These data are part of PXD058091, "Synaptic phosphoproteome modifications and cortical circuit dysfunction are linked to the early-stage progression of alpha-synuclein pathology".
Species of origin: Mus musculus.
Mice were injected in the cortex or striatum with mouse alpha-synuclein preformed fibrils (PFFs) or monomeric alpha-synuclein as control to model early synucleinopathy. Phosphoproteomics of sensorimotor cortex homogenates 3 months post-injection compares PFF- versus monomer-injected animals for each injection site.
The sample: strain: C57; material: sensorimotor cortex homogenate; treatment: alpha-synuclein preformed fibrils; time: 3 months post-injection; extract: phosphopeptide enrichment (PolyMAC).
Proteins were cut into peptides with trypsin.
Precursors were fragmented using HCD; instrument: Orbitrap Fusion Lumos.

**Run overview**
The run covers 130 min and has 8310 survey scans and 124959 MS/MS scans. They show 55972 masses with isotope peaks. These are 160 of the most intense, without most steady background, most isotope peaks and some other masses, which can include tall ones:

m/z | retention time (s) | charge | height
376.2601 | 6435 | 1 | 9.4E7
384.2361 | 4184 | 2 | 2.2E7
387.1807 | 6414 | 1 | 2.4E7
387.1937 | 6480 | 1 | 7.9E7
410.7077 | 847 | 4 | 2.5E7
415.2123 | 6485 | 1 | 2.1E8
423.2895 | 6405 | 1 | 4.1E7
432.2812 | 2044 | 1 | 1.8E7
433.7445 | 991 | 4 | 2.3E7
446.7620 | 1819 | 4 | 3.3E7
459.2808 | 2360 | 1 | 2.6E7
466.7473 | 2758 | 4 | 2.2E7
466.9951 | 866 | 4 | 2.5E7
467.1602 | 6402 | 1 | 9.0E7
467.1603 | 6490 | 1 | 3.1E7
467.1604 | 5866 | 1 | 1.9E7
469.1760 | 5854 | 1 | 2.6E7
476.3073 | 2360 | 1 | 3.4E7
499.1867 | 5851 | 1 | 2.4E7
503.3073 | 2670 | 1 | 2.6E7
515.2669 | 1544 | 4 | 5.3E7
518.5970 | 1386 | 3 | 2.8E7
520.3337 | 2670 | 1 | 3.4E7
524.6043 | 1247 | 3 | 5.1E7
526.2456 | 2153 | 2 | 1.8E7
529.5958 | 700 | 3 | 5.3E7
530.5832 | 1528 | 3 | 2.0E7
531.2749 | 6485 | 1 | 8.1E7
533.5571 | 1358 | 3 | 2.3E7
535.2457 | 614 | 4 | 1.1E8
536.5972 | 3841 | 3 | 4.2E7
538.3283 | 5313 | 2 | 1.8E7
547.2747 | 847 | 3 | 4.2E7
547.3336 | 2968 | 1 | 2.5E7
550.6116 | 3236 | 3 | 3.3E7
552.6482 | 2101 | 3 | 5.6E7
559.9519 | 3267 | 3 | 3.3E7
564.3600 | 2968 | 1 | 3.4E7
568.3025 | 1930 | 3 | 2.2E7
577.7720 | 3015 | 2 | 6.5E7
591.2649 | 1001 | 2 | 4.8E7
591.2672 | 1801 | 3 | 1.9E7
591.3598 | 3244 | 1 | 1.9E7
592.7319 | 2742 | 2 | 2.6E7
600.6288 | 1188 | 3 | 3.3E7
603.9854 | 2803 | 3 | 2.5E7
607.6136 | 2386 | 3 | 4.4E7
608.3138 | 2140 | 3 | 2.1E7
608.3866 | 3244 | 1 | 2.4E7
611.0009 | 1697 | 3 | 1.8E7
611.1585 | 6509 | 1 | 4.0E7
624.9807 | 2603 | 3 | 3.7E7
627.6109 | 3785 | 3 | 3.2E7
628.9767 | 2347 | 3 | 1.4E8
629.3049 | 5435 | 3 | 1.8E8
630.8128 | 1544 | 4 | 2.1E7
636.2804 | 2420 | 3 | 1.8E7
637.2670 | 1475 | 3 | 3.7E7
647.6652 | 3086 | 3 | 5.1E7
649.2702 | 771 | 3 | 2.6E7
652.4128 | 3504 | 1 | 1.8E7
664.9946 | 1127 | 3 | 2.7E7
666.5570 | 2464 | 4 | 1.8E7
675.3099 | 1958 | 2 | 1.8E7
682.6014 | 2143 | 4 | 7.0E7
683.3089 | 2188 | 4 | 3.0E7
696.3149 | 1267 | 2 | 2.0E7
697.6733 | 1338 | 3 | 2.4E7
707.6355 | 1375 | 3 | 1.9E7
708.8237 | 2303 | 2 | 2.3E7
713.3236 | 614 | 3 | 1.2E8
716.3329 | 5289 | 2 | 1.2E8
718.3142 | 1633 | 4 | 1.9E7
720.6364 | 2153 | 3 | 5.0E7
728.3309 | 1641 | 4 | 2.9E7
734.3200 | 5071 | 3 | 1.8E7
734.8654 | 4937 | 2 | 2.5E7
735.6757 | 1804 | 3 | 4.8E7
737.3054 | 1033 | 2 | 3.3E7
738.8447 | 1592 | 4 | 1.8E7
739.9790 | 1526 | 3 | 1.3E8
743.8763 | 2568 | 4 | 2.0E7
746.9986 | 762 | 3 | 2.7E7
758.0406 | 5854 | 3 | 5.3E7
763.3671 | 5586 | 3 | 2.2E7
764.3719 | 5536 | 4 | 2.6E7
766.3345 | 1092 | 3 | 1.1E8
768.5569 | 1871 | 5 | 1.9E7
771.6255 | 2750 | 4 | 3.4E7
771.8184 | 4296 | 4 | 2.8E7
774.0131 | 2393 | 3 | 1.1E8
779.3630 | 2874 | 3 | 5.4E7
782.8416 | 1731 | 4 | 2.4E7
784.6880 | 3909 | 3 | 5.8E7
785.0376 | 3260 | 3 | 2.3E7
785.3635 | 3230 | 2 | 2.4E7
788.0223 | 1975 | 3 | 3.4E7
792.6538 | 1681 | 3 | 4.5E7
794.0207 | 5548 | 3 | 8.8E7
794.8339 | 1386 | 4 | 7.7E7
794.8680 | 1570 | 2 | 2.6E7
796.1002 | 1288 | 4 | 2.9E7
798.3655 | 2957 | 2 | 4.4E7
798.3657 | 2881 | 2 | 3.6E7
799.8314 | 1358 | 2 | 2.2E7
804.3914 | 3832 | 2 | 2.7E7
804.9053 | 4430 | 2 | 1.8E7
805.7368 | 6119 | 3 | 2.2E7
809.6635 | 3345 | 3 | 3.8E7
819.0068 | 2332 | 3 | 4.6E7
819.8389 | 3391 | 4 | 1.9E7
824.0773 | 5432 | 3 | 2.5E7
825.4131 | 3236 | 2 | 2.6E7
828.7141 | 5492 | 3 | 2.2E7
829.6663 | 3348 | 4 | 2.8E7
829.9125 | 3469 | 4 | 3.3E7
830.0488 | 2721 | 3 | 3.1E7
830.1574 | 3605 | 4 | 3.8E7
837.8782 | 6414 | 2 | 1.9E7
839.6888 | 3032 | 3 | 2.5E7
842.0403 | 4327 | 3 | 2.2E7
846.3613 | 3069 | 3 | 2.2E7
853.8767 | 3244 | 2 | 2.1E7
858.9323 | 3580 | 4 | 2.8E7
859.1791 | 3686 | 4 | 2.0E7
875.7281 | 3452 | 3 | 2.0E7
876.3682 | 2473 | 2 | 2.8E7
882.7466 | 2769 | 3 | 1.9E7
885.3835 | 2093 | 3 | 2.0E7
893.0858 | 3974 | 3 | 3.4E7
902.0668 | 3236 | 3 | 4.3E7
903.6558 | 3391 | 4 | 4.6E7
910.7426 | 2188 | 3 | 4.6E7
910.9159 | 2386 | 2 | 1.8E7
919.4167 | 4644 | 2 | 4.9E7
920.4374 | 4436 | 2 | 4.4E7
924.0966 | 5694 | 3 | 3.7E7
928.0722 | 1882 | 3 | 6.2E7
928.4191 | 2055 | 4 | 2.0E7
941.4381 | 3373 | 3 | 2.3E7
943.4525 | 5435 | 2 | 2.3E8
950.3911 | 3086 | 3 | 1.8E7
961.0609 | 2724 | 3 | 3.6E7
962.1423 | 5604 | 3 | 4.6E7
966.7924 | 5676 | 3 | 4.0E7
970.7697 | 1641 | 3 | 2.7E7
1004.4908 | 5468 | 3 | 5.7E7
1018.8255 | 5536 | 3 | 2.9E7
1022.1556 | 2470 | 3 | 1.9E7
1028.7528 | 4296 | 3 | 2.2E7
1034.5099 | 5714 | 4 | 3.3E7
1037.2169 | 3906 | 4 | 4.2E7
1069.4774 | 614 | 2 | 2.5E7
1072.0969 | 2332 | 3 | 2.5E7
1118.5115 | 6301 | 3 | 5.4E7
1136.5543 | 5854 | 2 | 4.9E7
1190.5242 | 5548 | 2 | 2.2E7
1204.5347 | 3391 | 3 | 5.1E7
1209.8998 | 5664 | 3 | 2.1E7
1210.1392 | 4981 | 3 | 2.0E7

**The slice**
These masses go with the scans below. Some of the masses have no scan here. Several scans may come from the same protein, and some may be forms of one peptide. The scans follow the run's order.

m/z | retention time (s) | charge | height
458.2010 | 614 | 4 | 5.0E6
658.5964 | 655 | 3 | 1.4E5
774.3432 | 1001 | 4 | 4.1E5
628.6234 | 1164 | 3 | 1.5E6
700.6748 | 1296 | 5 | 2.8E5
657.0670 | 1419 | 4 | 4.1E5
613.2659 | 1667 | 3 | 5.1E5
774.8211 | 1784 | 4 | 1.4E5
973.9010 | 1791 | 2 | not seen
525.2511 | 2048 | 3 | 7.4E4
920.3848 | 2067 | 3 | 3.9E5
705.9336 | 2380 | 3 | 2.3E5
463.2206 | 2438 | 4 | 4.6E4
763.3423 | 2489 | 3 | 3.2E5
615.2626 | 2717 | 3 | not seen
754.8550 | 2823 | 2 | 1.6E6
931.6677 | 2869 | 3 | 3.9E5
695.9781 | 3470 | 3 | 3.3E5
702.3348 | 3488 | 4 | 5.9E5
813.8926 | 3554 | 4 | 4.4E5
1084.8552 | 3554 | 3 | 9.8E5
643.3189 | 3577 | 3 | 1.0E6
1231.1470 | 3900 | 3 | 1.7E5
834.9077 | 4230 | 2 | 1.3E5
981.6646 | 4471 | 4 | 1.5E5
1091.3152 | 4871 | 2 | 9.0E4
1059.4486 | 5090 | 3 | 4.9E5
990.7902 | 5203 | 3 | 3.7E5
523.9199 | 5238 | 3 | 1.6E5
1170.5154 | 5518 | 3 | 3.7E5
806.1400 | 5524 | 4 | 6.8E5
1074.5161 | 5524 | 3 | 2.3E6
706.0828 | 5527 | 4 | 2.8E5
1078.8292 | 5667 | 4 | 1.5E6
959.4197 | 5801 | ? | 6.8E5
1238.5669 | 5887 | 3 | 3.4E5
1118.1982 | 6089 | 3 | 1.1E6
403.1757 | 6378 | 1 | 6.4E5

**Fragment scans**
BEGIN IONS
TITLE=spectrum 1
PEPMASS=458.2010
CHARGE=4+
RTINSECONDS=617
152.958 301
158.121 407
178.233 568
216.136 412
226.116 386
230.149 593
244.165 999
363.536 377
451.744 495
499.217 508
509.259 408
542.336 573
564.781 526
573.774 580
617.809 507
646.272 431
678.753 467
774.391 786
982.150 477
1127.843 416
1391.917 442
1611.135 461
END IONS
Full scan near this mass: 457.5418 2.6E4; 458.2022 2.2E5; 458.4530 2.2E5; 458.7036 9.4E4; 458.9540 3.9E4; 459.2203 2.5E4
Candidates, best first:
  KADS[Phospho]DSEDKGEESKPK - 80%
  KADSDS[Phospho]EDKGEESKPK - 10%
Source protein: Chromobox protein homolog 1 (Cbx1, P83917)
Peak assignments, taking the likeliest candidate: 230.149 = y4²⁺, 244.165 = y2, 451.744 = y8²⁺, 499.217 = b5-H3PO4, 509.259 = y9²⁺, 564.781 = y10-H2O²⁺, 573.774 = y10²⁺, 774.391 = y7

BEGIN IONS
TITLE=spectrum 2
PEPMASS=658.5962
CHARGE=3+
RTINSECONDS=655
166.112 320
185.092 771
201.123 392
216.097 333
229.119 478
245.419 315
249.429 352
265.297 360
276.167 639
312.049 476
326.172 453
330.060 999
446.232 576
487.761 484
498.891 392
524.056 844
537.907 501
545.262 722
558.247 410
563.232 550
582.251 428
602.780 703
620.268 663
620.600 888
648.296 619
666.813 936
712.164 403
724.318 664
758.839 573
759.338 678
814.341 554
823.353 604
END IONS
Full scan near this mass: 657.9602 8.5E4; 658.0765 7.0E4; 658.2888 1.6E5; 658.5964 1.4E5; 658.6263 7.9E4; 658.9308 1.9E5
Candidates, best first:
  ETES[Phospho]DQDDEAEKADRR - 98%
Source protein: Ankyrin 3, epithelial (Ank3, A0A087WNU5)
Peak assignments: 166.112 = y2²⁺, 487.761 = y8²⁺, 545.262 = y9²⁺, 602.780 = y10²⁺, 666.813 = y11²⁺, 724.318 = y12²⁺, 758.839 = y13-H3PO4²⁺, 759.338 = y13-H3PO4²⁺ iso1, 823.353 = y14-H3PO4²⁺

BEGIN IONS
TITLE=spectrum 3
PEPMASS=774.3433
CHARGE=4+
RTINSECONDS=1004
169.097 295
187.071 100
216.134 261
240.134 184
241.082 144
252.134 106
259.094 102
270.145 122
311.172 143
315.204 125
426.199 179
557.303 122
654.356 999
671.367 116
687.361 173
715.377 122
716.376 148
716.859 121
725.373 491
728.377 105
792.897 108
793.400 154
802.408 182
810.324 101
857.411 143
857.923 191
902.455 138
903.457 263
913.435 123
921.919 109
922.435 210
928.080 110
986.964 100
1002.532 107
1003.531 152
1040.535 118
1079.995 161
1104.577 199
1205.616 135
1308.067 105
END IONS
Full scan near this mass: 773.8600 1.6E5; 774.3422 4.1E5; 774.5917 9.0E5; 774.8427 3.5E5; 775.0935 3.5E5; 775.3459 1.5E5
Candidates, best first:
  SKPAAADS[Phospho]EGEEEEEDTAKEKEPPQQGK - 80%
  S[Phospho]KPAAADSEGEEEEEDTAKEKEPPQQGK - 10%
Source protein: ATP-binding cassette sub-family F member 1 (Abcf1, Q6P542)
Peak assignments, taking the likeliest candidate: 216.134 = b2, 240.134 = PAA internal, 311.172 = PAAA internal, 426.199 = PAAAD internal, 557.303 = y5, 654.356 = y6, 728.377 = y13²⁺, 792.897 = y14²⁺, 793.400 = y14²⁺ iso1, 857.411 = y15²⁺, 1040.535 = y9

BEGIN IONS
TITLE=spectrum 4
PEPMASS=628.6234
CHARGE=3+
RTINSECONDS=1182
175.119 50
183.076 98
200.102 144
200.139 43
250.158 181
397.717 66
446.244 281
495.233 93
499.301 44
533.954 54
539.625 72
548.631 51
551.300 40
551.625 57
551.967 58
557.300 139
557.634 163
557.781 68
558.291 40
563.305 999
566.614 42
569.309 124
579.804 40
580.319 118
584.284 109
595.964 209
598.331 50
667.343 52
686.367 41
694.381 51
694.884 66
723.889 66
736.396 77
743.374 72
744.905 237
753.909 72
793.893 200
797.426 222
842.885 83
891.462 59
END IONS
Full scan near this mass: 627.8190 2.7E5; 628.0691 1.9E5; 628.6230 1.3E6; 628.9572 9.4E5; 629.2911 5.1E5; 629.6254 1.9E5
Candidates, best first:
  AQTTARVS[Phospho]PPES[Phospho]PRAR - 85%
  something else - 15%
Source protein: Regulating synaptic membrane exocytosis 1 (Rims1, F6VBV0)
Peak assignments: 175.119 = y1, 183.076 = b2-NH3, 200.102 = b2, 250.158 = y4²⁺, 397.717 = y7-H3PO4²⁺, 446.244 = y8-H3PO4²⁺, 495.233 = y8²⁺, 499.301 = y4, 595.964 = precursor-H3PO4³⁺, 743.374 = y13-H3PO4²⁺, 793.893 = y14-H3PO4²⁺, 797.426 = b8-H3PO4, 842.885 = y14²⁺, 891.462 = y8-H3PO4

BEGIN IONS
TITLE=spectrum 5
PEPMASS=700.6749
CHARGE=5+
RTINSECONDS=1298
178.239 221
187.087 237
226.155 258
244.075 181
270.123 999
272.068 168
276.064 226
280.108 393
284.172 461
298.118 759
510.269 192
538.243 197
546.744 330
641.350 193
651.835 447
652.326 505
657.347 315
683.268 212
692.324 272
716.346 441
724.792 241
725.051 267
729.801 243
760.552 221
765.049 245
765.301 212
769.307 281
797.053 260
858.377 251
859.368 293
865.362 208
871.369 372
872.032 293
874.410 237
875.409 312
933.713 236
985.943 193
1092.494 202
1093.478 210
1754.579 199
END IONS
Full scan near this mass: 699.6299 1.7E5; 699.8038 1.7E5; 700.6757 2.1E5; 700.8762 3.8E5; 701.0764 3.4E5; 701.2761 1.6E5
Candidates, best first:
  [Gln->pyro-Glu]-QWEC[Carbamidomethyl]DGENDC[Carbamidomethyl]HDHSDEAPKNPHC[Carbamidomethyl]TSPEHK - 90%
Source protein: Prolow-density lipoprotein receptor-related protein 1 (Lrp1, Q91ZX7)
Peak assignments: 270.123 = a2, 280.108 = b2-H2O, 284.172 = y2, 298.118 = b2, 510.269 = y4, 538.243 = y9-NH3²⁺, 546.744 = y9²⁺, 716.346 = y12²⁺, 858.377 = y7, 871.369 = y22³⁺, 985.943 = y17²⁺, 1092.494 = y9

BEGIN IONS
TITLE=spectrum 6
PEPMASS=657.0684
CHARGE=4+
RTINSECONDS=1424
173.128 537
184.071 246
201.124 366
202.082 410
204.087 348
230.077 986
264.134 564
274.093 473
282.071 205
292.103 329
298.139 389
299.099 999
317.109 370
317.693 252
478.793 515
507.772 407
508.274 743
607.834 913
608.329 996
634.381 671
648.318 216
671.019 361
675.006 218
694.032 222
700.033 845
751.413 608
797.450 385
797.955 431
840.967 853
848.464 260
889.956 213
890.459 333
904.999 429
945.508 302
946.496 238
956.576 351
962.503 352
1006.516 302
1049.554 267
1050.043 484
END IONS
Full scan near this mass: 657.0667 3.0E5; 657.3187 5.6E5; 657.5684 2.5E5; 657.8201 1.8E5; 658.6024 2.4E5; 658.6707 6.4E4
Candidates, best first:
  NDSLSSDQSESVRPS[Phospho]PPKPHRPK - 70%
  NDSLSSDQSES[Phospho]VRPSPPKPHRPK - 15%
  something else - 15%
Source protein: Regulating synaptic membrane exocytosis 1 (Rims1, F6VBV0)
Peak assignments, taking the likeliest candidate: 202.082 = a2, 230.077 = b2, 299.099 = b3-H2O, 317.109 = b3, 317.693 = y5²⁺, 478.793 = y8²⁺, 634.381 = y5, 797.450 = y14-H3PO4²⁺, 797.955 = y14-H3PO4²⁺ iso1, 840.967 = y15-H3PO4²⁺, 889.956 = y15²⁺, 890.459 = y15²⁺ iso1, 904.999 = y16-H3PO4²⁺, 956.576 = y8, 962.503 = y17-H3PO4²⁺

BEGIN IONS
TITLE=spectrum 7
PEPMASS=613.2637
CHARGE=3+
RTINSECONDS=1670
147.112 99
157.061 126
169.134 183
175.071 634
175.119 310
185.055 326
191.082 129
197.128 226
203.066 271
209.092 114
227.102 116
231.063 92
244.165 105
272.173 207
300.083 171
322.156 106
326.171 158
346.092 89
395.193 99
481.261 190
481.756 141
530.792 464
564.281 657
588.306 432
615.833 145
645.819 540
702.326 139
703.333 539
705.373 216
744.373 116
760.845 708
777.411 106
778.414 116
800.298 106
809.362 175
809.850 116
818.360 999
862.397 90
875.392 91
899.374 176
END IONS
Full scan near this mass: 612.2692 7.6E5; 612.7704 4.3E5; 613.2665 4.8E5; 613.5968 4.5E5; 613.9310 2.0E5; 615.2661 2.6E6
Candidates, best first:
  DSDDDDDVTVTVDRDR - 99%
Source protein: Syntaxin-1A (Stx1a, O35526)
Peak assignments: 175.071 = a2, 175.119 = y1, 185.055 = b2-H2O, 203.066 = b2, 231.063 = DD internal, 300.083 = b3-H2O, 481.261 = y8²⁺, 530.792 = y9²⁺, 588.306 = y10²⁺, 645.819 = y11²⁺, 703.333 = y12²⁺, 760.845 = y13²⁺, 809.362 = y14-H2O²⁺, 809.850 = y14-NH3²⁺, 818.360 = y14²⁺

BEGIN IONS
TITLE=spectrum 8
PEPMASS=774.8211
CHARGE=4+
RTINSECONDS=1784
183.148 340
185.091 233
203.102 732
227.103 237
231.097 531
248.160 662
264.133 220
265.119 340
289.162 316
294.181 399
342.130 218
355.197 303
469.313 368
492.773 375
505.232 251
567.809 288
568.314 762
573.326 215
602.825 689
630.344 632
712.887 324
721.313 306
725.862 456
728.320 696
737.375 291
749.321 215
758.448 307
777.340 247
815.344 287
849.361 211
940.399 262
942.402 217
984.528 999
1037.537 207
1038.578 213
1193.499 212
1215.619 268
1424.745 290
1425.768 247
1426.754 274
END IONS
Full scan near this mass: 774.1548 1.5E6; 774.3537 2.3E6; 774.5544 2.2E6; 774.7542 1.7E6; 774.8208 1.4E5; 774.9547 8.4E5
Candidates, best first:
  EY[Phospho]VSNDATQSDDEEKLQSQQTDTDGGR - 40%
  EYVS[Phospho]NDATQSDDEEKLQSQQTDTDGGR - 5%
  EYVSNDATQSDDEEKLQS[Phospho]QQTDTDGGR - 5%
  something else - 50%
Source protein: WD repeat-containing protein 44 (Wdr44, Q6NVE8), if the peptide is right
Peak assignments, taking the likeliest candidate: 289.162 = y3, 505.232 = y5, 721.313 = y7, 849.361 = y8

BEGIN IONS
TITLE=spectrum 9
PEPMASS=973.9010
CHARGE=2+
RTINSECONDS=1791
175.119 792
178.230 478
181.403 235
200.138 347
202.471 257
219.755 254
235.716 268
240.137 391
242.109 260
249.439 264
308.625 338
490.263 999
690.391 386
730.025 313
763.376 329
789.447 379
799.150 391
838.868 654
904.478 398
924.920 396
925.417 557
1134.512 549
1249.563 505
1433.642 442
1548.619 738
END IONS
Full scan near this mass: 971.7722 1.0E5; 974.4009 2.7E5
Candidates, best first:
  TAKDS[Phospho]DDDDDVTVTVDR - 99%
Source protein: Syntaxin-1A (Stx1a, O35526)
Peak assignments: 175.119 = y1, 200.138 = AK internal, 490.263 = y4, 690.391 = y6, 789.447 = y7, 838.868 = y15-H3PO4²⁺, 904.478 = y8, 924.920 = precursor-H3PO4²⁺, 925.417 = precursor-H3PO4²⁺ iso1, 1134.512 = y10, 1249.563 = y11, 1548.619 = y14-H3PO4

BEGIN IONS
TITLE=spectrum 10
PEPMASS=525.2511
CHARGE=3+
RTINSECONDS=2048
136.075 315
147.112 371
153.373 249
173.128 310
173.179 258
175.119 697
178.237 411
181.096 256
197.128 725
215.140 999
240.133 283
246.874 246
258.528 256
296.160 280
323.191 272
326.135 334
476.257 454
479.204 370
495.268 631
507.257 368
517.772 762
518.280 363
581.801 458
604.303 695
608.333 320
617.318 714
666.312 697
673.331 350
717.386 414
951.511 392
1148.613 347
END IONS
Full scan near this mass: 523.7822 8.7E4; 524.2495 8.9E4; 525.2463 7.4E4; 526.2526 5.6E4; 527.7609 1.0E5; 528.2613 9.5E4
Candidates, best first:
  EIAGAT[Phospho]PHITAAEGR - 99%
Source protein: MICOS complex subunit Mic60 (Immt, Q8CAQ8)
Peak assignments: 175.119 = y1, 181.096 = y3²⁺, 215.140 = a2, 296.160 = b3-H2O, 476.257 = y9²⁺, 517.772 = y10-H3PO4²⁺, 581.801 = y12-H3PO4²⁺, 604.303 = y6, 617.318 = y13-H3PO4²⁺, 666.312 = y13²⁺, 717.386 = y7, 951.511 = y9

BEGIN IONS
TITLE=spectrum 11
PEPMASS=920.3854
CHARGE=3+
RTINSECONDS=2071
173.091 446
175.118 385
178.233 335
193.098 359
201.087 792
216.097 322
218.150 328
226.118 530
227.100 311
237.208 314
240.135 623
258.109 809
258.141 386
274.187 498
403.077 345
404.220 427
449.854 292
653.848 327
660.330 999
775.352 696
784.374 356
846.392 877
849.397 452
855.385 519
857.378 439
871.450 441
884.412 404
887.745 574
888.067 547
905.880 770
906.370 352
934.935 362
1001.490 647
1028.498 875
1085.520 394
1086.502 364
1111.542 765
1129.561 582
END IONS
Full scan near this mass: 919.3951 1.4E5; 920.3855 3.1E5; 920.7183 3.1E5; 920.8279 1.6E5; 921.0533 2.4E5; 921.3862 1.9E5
Candidates, best first:
  AEGYEKTDDVS[Phospho]EKTS[Phospho]LADQEEVR - 45%
  AEGYEKT[Phospho]DDVSEKTS[Phospho]LADQEEVR - 30%
  AEGY[Phospho]EKTDDVSEKTS[Phospho]LADQEEVR - 5%
  something else - 20%
Source protein: Phospholipid-transporting ATPase IA (Atp8a1, P70704)
Peak assignments, taking the likeliest candidate: 173.091 = a2, 175.118 = y1, 201.087 = b2, 258.109 = b3, 274.187 = y2, 660.330 = y5, 775.352 = y6, 846.392 = y7, 1028.498 = y9-H3PO4

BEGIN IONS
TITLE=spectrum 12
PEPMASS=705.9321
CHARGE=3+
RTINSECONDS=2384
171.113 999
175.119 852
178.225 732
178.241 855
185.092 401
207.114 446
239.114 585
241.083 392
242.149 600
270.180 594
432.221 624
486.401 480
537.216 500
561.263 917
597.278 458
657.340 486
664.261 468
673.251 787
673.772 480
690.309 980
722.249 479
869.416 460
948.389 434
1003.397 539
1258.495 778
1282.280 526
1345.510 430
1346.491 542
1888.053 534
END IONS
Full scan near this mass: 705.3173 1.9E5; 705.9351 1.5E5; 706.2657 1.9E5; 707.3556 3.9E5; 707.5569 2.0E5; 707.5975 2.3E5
Candidates, best first:
  GLVAAYSGES[Phospho]DS[Phospho]EEEQER - 55%
  GLVAAYS[Phospho]GESDS[Phospho]EEEQER - 30%
  something else - 15%
Source protein: RNA-binding protein 10 (Rbm10, Q99KG3)
Peak assignments, taking the likeliest candidate: 171.113 = b2, 175.119 = y1, 242.149 = VAA internal, 270.180 = b3, 432.221 = y3, 561.263 = y4, 690.309 = y5, 722.249 = y12-H3PO4²⁺, 1003.397 = y8-H3PO4

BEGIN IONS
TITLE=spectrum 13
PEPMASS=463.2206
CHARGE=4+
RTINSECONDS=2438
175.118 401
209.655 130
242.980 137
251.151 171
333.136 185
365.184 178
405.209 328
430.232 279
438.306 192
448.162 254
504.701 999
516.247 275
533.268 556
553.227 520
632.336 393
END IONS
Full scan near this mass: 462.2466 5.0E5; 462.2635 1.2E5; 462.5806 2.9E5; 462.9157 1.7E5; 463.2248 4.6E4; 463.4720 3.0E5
Candidates, best first:
  LHGRS[Phospho]FDDPIVQTER - 99%
Source protein: Heat shock 70 kDa protein 4L (Hspa4l, P48722)
Peak assignments: 175.118 = y1, 251.151 = b2, 405.209 = y3, 504.701 = b8²⁺, 533.268 = y4, 553.227 = b9²⁺, 632.336 = y5

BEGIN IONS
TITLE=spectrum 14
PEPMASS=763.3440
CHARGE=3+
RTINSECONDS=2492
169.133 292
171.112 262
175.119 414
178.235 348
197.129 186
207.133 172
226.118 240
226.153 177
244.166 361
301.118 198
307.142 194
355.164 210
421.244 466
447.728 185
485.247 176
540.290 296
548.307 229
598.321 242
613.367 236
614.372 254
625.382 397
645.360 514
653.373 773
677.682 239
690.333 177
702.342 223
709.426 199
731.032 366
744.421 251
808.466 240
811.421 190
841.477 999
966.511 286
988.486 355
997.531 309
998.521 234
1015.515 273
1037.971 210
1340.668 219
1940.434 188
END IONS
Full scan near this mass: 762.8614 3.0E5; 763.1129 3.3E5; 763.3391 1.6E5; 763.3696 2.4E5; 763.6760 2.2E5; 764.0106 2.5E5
Candidates, best first:
  VADGQIS[Phospho]TEVS[Phospho]EAPVASDKPK - 55%
  VADGQIST[Phospho]EVS[Phospho]EAPVASDKPK - 25%
  VADGQIS[Phospho]T[Phospho]EVSEAPVASDKPK - 10%
Source protein: Sodium- and chloride-dependent GABA transporter 1 (Slc6a1, P31648)
Peak assignments, taking the likeliest candidate: 171.112 = b2, 226.153 = y2-H2O, 244.166 = y2, 421.244 = y8²⁺, 598.321 = PVASDK internal, 645.360 = y6, 744.421 = y7, 841.477 = y8

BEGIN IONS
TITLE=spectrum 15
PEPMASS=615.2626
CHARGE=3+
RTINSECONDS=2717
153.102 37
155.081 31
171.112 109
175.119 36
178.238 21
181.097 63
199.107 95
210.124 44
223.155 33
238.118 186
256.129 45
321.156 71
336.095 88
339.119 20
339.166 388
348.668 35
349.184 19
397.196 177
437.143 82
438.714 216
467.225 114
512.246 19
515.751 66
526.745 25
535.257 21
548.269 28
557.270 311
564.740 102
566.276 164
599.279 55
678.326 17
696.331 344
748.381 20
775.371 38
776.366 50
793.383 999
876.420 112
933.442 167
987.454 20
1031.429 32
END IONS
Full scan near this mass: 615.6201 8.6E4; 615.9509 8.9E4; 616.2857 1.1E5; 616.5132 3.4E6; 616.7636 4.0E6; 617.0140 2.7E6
Candidates, best first:
  SPAAPGQSPTGS[Phospho]VC[Carbamidomethyl]YER - 50%
  SPAAPGQSPT[Phospho]GSVC[Carbamidomethyl]YER - 15%
  S[Phospho]PAAPGQSPTGSVC[Carbamidomethyl]YER - 10%
  SPAAPGQS[Phospho]PTGSVC[Carbamidomethyl]YER - 10%
Source protein: Cold shock domain-containing protein E1 (Csde1, Q91W50)
Peak assignments, taking the likeliest candidate: 155.081 = PG internal, 171.112 = PT-CO internal, 175.119 = y1, 181.097 = PT-H2O internal, 199.107 = PT internal, 238.118 = b3-H2O, 256.129 = b3, 467.225 = y3, 678.326 = b8-H2O, 696.331 = b8, 775.371 = b9-H2O, 793.383 = b9, 876.420 = b10-H2O, 933.442 = b11-H2O

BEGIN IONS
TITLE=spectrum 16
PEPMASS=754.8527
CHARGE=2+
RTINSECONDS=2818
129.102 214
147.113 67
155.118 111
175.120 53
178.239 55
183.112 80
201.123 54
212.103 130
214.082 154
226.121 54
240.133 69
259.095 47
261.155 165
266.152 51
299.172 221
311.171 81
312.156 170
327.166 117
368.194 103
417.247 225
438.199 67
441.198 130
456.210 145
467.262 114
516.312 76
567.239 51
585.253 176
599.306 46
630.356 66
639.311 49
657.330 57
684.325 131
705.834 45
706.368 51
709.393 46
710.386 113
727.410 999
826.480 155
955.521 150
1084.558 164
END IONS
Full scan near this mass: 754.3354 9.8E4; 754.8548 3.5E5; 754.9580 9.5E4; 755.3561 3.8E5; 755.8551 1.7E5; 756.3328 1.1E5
Candidates, best first:
  SGS[Phospho]LEEVPNVGVNK - 75%
  S[Phospho]GSLEEVPNVGVNK - 25%
Source protein: Biliverdin reductase A (Blvra, Q9CY64)
Peak assignments, taking the likeliest candidate: 129.102 = y1-H2O, 147.113 = y1, 212.103 = PN internal, 214.082 = b3-H3PO4, 261.155 = y2, 311.171 = VPN internal, 327.166 = b4-H3PO4, 368.194 = PNVG internal, 417.247 = y4, 456.210 = b5-H3PO4, 467.262 = PNVGV internal, 516.312 = y5, 585.253 = b6-H3PO4, 630.356 = y6, 684.325 = b7-H3PO4, 710.386 = y7-NH3, 727.410 = y7, 826.480 = y8, 955.521 = y9, 1084.558 = y10

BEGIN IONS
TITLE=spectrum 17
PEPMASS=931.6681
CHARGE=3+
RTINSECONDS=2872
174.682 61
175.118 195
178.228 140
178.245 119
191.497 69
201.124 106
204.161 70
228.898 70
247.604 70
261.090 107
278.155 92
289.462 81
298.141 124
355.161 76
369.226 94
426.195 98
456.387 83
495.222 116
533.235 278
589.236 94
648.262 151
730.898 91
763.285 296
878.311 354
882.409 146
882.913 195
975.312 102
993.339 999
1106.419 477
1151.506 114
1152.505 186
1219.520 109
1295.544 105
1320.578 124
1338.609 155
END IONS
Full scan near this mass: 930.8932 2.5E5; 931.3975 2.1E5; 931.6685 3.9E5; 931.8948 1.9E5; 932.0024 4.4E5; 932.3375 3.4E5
Candidates, best first:
  MES[Phospho]EAGADDSAEEGDLLDDDDNEDR - 55%
  MESEAGADDS[Phospho]AEEGDLLDDDDNEDR - 35%
Source protein: Heterogeneous nuclear ribonucleoproteins C1/C2 (Hnrnpc, Q9Z204)
Peak assignments, taking the likeliest candidate: 175.118 = y1, 261.090 = b2, 533.235 = y4, 648.262 = y5, 763.285 = y6, 878.311 = y7, 993.339 = y8, 1106.419 = y9, 1219.520 = y10

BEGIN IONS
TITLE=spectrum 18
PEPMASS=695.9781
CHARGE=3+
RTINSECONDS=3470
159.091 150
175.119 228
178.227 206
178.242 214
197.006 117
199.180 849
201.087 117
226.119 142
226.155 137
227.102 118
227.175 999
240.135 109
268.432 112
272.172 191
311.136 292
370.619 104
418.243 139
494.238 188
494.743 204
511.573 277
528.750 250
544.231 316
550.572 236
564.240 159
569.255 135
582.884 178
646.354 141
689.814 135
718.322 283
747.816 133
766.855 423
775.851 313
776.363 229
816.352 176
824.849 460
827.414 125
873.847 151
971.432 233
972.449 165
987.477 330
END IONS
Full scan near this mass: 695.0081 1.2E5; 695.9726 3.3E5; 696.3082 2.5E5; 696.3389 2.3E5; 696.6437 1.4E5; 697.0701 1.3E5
Candidates, best first:
  LLLPGSS[Phospho]PSS[Phospho]PEDEVKDR - 60%
  LLLPGS[Phospho]SPSS[Phospho]PEDEVKDR - 15%
  LLLPGSSPS[Phospho]S[Phospho]PEDEVKDR - 10%
  something else - 15%
Source protein: Protein furry homolog (Fry, E9Q8I9), if the peptide is right
Peak assignments, taking the likeliest candidate: 175.119 = y1, 199.180 = a2, 227.102 = PE internal, 227.175 = b2, 418.243 = y3, 494.238 = y8²⁺, 494.743 = y8²⁺ iso1, 528.750 = y9-H3PO4²⁺, 646.354 = y5, 747.816 = y13-H3PO4²⁺, 824.849 = y15-H3PO4²⁺, 827.414 = b8-H2O, 873.847 = y15²⁺, 987.477 = y8

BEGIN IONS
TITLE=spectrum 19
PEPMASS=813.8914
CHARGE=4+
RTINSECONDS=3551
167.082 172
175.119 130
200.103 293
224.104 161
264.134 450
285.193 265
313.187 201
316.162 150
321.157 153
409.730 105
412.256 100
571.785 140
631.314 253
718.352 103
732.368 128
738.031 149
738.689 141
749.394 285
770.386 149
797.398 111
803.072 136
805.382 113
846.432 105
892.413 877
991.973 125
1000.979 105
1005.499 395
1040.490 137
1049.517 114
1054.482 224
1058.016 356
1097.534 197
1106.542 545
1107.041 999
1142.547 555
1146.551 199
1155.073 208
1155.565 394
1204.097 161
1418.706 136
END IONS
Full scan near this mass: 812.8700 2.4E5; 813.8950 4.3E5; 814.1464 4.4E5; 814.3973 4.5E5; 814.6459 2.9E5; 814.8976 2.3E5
Candidates, best first:
  AAGLVNPGS[Phospho]PPPPTQQNQYIHISSSPQSSGR - 99%
Source protein: Ataxin-1 (Atxn1, P54254)
Peak assignments: 175.119 = y1, 200.103 = b3, 285.193 = a4, 313.187 = b4, 316.162 = y6²⁺, 412.256 = b5, 571.785 = y11²⁺, 631.314 = y6, 718.352 = y7, 738.031 = y20³⁺, 749.394 = b9-H3PO4, 770.386 = y21³⁺, 805.382 = y8, 892.413 = y9, 1000.979 = y18-NH3²⁺, 1005.499 = y10, 1058.016 = y19²⁺, 1097.534 = y20-H2O²⁺, 1106.542 = y20²⁺, 1107.041 = y20²⁺ iso1, 1142.547 = y11, 1146.551 = y21-NH3²⁺, 1155.073 = y21²⁺, 1155.565 = y21²⁺ iso1, 1418.706 = y13

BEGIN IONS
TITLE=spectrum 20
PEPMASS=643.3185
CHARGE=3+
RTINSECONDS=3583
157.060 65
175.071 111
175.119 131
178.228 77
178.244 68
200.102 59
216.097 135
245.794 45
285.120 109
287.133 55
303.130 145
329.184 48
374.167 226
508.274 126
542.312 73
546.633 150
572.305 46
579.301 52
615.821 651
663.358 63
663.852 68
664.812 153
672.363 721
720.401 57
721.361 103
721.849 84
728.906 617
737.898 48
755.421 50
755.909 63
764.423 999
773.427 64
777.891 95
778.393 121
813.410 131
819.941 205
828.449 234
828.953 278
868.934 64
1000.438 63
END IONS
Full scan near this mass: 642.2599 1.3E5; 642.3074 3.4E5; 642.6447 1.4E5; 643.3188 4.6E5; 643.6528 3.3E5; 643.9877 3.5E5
Candidates, best first:
  SSQALLSQLYQS[Phospho]PNRR - 99%
Source protein: ELAV-like protein 4 (Elavl4, Q61701)
Peak assignments: 157.060 = b2-H2O, 175.071 = b2, 175.119 = y1, 200.102 = QA internal, 216.097 = SQ internal, 285.120 = b3-H2O, 287.133 = SQA internal, 303.130 = b3, 329.184 = LSQ internal, 374.167 = b4, 508.274 = y8-H3PO4²⁺, 542.312 = y4, 572.305 = y9-H3PO4²⁺, 615.821 = y10-H3PO4²⁺, 664.812 = y10²⁺, 672.363 = y11-H3PO4²⁺, 721.361 = y11²⁺, 728.906 = y12-H3PO4²⁺, 764.423 = y13-H3PO4²⁺, 777.891 = y12²⁺, 778.393 = y12²⁺ iso1, 813.410 = y13²⁺, 828.449 = y14-H3PO4²⁺, 828.953 = y14-H3PO4²⁺ iso1, 868.934 = y14-NH3²⁺, 1000.438 = y7

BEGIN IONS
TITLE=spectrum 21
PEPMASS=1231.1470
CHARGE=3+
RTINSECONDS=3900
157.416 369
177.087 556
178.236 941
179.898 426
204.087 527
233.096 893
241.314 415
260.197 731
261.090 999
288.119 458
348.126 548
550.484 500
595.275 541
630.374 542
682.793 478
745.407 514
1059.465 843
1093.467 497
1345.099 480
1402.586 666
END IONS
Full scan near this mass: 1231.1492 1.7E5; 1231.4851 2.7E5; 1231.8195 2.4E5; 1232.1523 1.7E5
Candidates, best first:
  MESEAGADDS[Phospho]AEEGDLLDDDDNEDRGDDQLELK - 40%
  MES[Phospho]EAGADDSAEEGDLLDDDDNEDRGDDQLELK - 15%
  something else - 45%
Source protein: Heterogeneous nuclear ribonucleoproteins C1/C2 (Hnrnpc, Q9Z204), if the peptide is right
Peak assignments, taking the likeliest candidate: 233.096 = a2, 260.197 = y2, 261.090 = b2, 288.119 = SEA internal, 348.126 = b3, 630.374 = y5, 745.407 = y6, 1059.465 = y18²⁺

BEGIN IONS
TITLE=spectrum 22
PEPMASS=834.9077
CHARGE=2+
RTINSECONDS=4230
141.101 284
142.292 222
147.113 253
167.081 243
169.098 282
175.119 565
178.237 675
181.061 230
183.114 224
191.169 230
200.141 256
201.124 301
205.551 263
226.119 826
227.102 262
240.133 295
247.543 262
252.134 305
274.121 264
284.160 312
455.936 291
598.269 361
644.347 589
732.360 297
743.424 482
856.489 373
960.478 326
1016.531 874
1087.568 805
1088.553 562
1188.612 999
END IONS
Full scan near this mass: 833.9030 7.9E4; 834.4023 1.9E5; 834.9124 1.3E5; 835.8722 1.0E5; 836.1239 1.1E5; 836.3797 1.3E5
Candidates, best first:
  VTS[Phospho]LTAC[Carbamidomethyl]LVNQNLR - 75%
  VT[Phospho]SLTAC[Carbamidomethyl]LVNQNLR - 15%
Source protein: Thy-1 membrane glycoprotein (Thy1, P01831)
Peak assignments, taking the likeliest candidate: 175.119 = y1, 183.114 = b2-H2O, 201.124 = b2, 274.121 = C[Carbamidomethyl]L internal, 644.347 = y5, 1016.531 = y8, 1087.568 = y9, 1188.612 = y10

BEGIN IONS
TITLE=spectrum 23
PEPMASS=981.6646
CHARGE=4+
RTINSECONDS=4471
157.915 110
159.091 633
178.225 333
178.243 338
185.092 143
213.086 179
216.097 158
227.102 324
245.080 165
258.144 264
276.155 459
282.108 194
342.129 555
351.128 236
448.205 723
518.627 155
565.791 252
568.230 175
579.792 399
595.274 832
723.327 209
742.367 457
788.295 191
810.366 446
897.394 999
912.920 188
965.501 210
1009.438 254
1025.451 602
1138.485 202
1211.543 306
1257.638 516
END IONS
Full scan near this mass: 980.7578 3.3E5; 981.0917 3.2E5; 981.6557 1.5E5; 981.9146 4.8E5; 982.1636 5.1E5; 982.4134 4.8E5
Candidates, best first:
  KC[Carbamidomethyl]TIAGVAYGHVPEPEDYGC[Carbamidomethyl]S[Phospho]PDEWQSSQFGDEK - 75%
  KC[Carbamidomethyl]TIAGVAYGHVPEPEDY[Phospho]GC[Carbamidomethyl]SPDEWQSSQFGDEK - 10%
Source protein: Phospholipid-transporting ATPase IA (Atp8a1, P70704)
Peak assignments, taking the likeliest candidate: 159.091 = Imm-W, 185.092 = PD-CO internal, 213.086 = PD internal, 216.097 = QS internal, 227.102 = PE internal, 258.144 = y2-H2O, 276.155 = y2, 342.129 = PED internal, 448.205 = y4, 579.792 = b11²⁺, 595.274 = y5, 723.327 = y6, 742.367 = b14²⁺, 810.366 = y7, 897.394 = y8, 912.920 = b17²⁺, 1025.451 = y9, 1211.543 = y10, 1257.638 = b12

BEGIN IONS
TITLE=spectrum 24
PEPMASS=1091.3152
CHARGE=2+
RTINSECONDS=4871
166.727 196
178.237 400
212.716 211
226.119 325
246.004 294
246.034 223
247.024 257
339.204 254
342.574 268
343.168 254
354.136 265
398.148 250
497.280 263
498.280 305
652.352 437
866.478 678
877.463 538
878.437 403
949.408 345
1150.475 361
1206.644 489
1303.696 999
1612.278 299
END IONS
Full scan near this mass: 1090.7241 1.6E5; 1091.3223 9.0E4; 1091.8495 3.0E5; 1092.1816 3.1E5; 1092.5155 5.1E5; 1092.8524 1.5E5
Candidates, best first: unknown

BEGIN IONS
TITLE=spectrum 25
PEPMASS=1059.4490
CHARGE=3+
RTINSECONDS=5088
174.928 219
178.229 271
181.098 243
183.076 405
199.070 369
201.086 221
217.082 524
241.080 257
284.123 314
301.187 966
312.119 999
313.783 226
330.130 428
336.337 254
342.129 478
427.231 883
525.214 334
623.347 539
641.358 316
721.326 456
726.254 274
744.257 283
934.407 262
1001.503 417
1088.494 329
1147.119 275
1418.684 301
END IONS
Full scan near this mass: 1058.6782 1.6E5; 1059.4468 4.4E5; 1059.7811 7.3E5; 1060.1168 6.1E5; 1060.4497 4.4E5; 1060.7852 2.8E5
Candidates, best first:
  [Acetyl]-ASESDTEEFYDAPEDVHLGTGYPVGS[Phospho]PGK - 60%
  something else - 40%
Source protein: WD repeat-containing protein 44 (Wdr44, Q6NVE8), if the peptide is right
Peak assignments: 183.076 = b2-H2O, 199.070 = SE-H2O internal, 201.086 = b2, 217.082 = SE internal, 284.123 = DAP internal, 301.187 = y3, 312.119 = b3-H2O, 330.130 = b3, 342.129 = PED internal, 427.231 = y5-H3PO4, 525.214 = y5, 623.347 = y7-H3PO4, 721.326 = y7, 744.257 = b7-H2O, 1001.503 = y11-H3PO4

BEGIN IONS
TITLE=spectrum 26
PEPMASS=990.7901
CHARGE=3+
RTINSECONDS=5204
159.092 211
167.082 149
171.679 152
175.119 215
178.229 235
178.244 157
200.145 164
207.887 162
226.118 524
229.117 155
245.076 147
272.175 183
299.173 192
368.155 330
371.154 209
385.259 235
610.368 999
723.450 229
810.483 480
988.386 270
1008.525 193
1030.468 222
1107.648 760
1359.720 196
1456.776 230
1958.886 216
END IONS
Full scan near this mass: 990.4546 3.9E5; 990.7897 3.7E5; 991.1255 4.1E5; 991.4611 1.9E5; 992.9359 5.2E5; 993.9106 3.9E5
Candidates, best first:
  WQDPSADGMPS[Phospho]PQPSSNPSLSLPQPLR via the M+1 peak - 45%
  WQDPSADGMPSPQPS[Phospho]SNPSLSLPQPLR via the M+1 peak - 20%
  WQDPSADGMPSPQPSS[Phospho]NPSLSLPQPLR via the M+1 peak - 20%
  something else - 15%
Source protein: Nesprin-1 (Syne1, A0A1L1STC6)
Peak assignments, taking the likeliest candidate: 159.092 = Imm-W, 175.119 = y1, 226.118 = PQ internal, 371.154 = DPSA internal, 385.259 = y3, 610.368 = y5, 723.450 = y6, 810.483 = y7, 988.386 = b9, 1107.648 = y10

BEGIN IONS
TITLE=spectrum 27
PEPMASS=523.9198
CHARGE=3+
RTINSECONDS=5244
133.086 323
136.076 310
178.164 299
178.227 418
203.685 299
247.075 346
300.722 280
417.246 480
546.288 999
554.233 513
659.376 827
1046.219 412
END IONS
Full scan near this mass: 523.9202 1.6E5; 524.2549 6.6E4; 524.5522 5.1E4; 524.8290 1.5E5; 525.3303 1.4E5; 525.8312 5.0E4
Candidates, best first:
  GLS[Phospho]LTETELEELR - 40%
  GLSLT[Phospho]ETELEELR - 30%
  GLSLTET[Phospho]ELEELR - 15%
Source protein: Coiled-coil domain-containing protein 136 (Ccdc136, Q3TVA9)
Peak assignments, taking the likeliest candidate: 417.246 = y3, 546.288 = y4, 659.376 = y5

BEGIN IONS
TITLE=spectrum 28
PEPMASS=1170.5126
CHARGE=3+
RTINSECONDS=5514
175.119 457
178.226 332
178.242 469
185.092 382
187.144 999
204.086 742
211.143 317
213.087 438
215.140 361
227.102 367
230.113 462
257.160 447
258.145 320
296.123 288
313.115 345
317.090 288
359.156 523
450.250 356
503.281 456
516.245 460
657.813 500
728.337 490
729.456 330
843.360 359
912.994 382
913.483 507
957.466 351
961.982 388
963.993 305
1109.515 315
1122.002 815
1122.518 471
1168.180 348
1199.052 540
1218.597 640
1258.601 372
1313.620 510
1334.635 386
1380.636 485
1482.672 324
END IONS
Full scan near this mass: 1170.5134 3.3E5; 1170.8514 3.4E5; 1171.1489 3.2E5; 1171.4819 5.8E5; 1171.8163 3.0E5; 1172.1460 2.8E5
Candidates, best first:
  SAAEMYGSVPEHPSPSPLLS[Phospho]SSFDLDYDFQR - 15%
  SAAEMYGSVPEHPS[Phospho]PSPLLSSSFDLDYDFQR - 15%
  SAAEMYGSVPEHPSPS[Phospho]PLLSSSFDLDYDFQR - 10%
  SAAEMYGSVPEHPSPSPLLSS[Phospho]SFDLDYDFQR - 10%
  something else - 50%
Source protein: Heterogeneous nuclear ribonucleoproteins C1/C2 (Hnrnpc, Q9Z204), if the peptide is right
Peak assignments, taking the likeliest candidate: 175.119 = y1, 230.113 = b3, 359.156 = b4, 450.250 = y3, 728.337 = y5, 843.360 = y6, 1258.601 = y22-H3PO4²⁺

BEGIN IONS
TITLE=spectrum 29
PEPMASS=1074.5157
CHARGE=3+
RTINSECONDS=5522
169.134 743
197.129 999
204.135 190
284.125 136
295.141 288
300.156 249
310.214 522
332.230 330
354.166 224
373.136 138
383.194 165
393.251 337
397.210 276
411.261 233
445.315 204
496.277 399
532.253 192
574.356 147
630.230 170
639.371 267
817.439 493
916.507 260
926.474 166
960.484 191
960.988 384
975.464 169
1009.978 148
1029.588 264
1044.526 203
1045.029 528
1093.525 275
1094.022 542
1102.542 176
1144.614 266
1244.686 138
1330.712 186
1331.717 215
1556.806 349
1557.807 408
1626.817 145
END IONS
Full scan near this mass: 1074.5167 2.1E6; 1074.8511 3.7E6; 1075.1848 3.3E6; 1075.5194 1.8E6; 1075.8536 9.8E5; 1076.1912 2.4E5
Candidates, best first:
  ADLPVITIDPAS[Phospho]PQS[Phospho]PESVDLVNEELKGK - 90%
Source protein: Sodium/hydrogen exchanger 1 (Slc9a1, Q61165)
Peak assignments: 204.135 = y2, 284.125 = DPA internal, 300.156 = b3, 310.214 = LPV internal, 332.230 = y3, 373.136 = NEE internal, 397.210 = b4, 411.261 = PVIT internal, 445.315 = y4, 496.277 = b5, 574.356 = y5, 639.371 = PVITID internal, 817.439 = y7, 916.507 = y8, 1029.588 = y9, 1093.525 = y20-H3PO4²⁺, 1094.022 = y20-H3PO4²⁺ iso1, 1144.614 = y10, 1330.712 = y12, 1331.717 = y12 iso1, 1556.806 = y14, 1557.807 = y14 iso1

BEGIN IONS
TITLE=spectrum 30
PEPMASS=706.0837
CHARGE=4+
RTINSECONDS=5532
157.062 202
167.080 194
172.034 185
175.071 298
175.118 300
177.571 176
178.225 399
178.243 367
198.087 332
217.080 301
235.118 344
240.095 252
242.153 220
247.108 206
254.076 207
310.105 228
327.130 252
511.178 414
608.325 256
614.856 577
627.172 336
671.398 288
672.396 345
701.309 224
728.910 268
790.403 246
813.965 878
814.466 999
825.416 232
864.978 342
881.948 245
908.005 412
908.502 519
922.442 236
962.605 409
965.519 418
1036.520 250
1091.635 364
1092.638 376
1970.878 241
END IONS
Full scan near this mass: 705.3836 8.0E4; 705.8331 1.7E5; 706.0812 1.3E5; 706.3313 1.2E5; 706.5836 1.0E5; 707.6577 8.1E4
Candidates, best first:
  DS[Phospho]SQEYTDSTGIDLHEFLVNTLKK via the M+1 peak - 45%
  DSS[Phospho]QEYTDSTGIDLHEFLVNTLKK via the M+1 peak - 35%
  DSSQEY[Phospho]TDSTGIDLHEFLVNTLKK via the M+1 peak - 5%
Source protein: R3H domain-containing protein 2 (R3hdm2, Q80TM6)
Peak assignments, taking the likeliest candidate: 614.856 = y10²⁺, 627.172 = b5, 671.398 = y11²⁺, 728.910 = y12²⁺, 813.965 = y14²⁺, 814.466 = y14²⁺ iso1, 908.005 = y16²⁺, 908.502 = y16²⁺ iso1, 962.605 = y8, 965.519 = y17²⁺

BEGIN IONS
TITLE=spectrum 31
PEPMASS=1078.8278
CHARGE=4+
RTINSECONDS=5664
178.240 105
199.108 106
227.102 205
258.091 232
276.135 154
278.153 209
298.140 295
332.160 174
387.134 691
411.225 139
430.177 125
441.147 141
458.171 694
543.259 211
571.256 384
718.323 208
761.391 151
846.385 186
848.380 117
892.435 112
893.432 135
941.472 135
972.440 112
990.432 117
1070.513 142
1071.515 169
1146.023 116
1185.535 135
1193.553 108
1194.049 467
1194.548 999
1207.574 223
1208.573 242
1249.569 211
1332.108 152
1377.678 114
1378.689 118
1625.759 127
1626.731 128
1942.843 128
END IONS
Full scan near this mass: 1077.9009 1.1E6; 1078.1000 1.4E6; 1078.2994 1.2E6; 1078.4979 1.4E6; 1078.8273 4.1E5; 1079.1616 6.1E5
Candidates, best first: not identified

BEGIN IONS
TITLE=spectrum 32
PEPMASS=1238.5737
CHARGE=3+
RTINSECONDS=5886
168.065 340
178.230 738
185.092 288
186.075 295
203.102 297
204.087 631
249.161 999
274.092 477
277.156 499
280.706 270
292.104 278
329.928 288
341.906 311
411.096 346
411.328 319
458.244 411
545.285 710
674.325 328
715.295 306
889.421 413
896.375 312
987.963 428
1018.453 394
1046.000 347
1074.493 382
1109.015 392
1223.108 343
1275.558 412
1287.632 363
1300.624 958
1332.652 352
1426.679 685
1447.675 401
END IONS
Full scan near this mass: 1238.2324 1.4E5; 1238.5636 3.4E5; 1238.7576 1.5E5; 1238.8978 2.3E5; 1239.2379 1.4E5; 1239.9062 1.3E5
Candidates, best first:
  LYTTDQSTFDILQDLEFSAGS[Phospho]PGKETNESPWR via the M+1 peak - 85%
  something else - 15%
Source protein: Glucocorticoid receptor (Nr3c1, P06537)
Peak assignments: 185.092 = SP internal, 203.102 = TT internal, 249.161 = a2, 277.156 = b2, 458.244 = y3, 545.285 = y4, 674.325 = y5, 889.421 = y7, 1018.453 = y8, 1109.015 = y20-H3PO4²⁺, 1300.624 = y11, 1426.679 = y13-H3PO4

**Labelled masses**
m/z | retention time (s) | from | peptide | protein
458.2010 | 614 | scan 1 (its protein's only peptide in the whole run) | KADS[Phospho]DSEDKGEESKPK (site uncertain) | Cbx1 (rests on one peptide)
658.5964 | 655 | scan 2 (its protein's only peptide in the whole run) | ETES[Phospho]DQDDEAEKADRR | Ank3 (rests on one peptide)
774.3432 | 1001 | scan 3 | SKPAAADS[Phospho]EGEEEEEDTAKEKEPPQQGK (site uncertain) | Abcf1
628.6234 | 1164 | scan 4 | AQTTARVS[Phospho]PPES[Phospho]PRAR | Rims1
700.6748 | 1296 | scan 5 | [Gln->pyro-Glu]-QWEC[Carbamidomethyl]DGENDC[Carbamidomethyl]HDHSDEAPKNPHC[Carbamidomethyl]TSPEHK | Lrp1
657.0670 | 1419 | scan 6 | NDSLSSDQSESVRPS[Phospho]PPKPHRPK (site uncertain) | Rims1
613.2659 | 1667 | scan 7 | DSDDDDDVTVTVDRDR | Stx1a
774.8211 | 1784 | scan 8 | EY[Phospho]VSNDATQSDDEEKLQSQQTDTDGGR (only a guess) | Wdr44, if the peptide is right
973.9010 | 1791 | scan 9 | TAKDS[Phospho]DDDDDVTVTVDR | Stx1a
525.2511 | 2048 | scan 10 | EIAGAT[Phospho]PHITAAEGR | Immt
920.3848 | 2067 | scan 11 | AEGYEKTDDVS[Phospho]EKTS[Phospho]LADQEEVR (site uncertain) | Atp8a1
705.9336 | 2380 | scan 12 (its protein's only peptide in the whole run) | GLVAAYSGES[Phospho]DS[Phospho]EEEQER (site uncertain) | Rbm10 (rests on one peptide)
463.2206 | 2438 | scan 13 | LHGRS[Phospho]FDDPIVQTER | Hspa4l
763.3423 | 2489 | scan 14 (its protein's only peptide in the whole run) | VADGQIS[Phospho]TEVS[Phospho]EAPVASDKPK (site uncertain) | Slc6a1 (rests on one peptide)
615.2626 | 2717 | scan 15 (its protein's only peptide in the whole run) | SPAAPGQSPTGS[Phospho]VC[Carbamidomethyl]YER (site uncertain) | Csde1 (rests on one peptide)
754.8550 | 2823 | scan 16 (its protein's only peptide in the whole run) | SGS[Phospho]LEEVPNVGVNK (site uncertain) | Blvra (rests on one peptide)
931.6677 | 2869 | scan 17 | MES[Phospho]EAGADDSAEEGDLLDDDDNEDR (site uncertain) | Hnrnpc
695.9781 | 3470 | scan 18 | LLLPGSS[Phospho]PSS[Phospho]PEDEVKDR (uncertain) | Fry, if the peptide is right
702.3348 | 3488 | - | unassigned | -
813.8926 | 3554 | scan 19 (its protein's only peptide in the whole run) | AAGLVNPGS[Phospho]PPPPTQQNQYIHISSSPQSSGR | Atxn1 (rests on one peptide)
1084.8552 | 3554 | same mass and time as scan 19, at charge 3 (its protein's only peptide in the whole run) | AAGLVNPGS[Phospho]PPPPTQQNQYIHISSSPQSSGR | Atxn1 (rests on one peptide)
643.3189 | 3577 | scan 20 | SSQALLSQLYQS[Phospho]PNRR | Elavl4
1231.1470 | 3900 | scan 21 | MESEAGADDS[Phospho]AEEGDLLDDDDNEDRGDDQLELK (only a guess) | Hnrnpc, if the peptide is right
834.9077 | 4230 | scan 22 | VTS[Phospho]LTAC[Carbamidomethyl]LVNQNLR (site uncertain) | Thy1
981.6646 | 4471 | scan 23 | KC[Carbamidomethyl]TIAGVAYGHVPEPEDYGC[Carbamidomethyl]S[Phospho]PDEWQSSQFGDEK (site uncertain) | Atp8a1
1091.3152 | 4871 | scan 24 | unassigned | -
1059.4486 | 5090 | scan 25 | [Acetyl]-ASESDTEEFYDAPEDVHLGTGYPVGS[Phospho]PGK (uncertain) | Wdr44, if the peptide is right
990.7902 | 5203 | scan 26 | WQDPSADGMPS[Phospho]PQPSSNPSLSLPQPLR via the M+1 peak (site uncertain) | Syne1
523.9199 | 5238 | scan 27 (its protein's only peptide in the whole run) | GLS[Phospho]LTETELEELR (site uncertain) | Ccdc136 (rests on one peptide)
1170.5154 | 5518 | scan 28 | SAAEMYGSVPEHPSPSPLLS[Phospho]SSFDLDYDFQR (only a guess) | Hnrnpc, if the peptide is right
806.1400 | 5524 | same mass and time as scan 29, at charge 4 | ADLPVITIDPAS[Phospho]PQS[Phospho]PESVDLVNEELKGK | Slc9a1
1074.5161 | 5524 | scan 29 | ADLPVITIDPAS[Phospho]PQS[Phospho]PESVDLVNEELKGK | Slc9a1
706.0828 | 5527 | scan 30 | DS[Phospho]SQEYTDSTGIDLHEFLVNTLKK via the M+1 peak (site uncertain) | R3hdm2
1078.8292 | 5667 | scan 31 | unassigned | -
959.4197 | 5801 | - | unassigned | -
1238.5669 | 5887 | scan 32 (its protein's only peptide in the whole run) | LYTTDQSTFDILQDLEFSAGS[Phospho]PGKETNESPWR via the M+1 peak | Nr3c1 (rests on one peptide)
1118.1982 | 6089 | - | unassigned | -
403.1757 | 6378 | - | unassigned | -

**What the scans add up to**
- Scans 4 and 6: 2 peptides of Regulating synaptic membrane exocytosis 1 (Rims1, F6VBV0). These scans cover residues 436-451 and 512-534 of its 1666 residues.
- Scans 7 and 9: 2 peptides of Syntaxin-1A (Stx1a, O35526). These scans cover residues 10-28 of its 288 residues.
- Scans 11 and 23: 2 peptides of Phospholipid-transporting ATPase IA (Atp8a1, P70704). These scans cover residues 15-37 and 423-456 of its 1164 residues.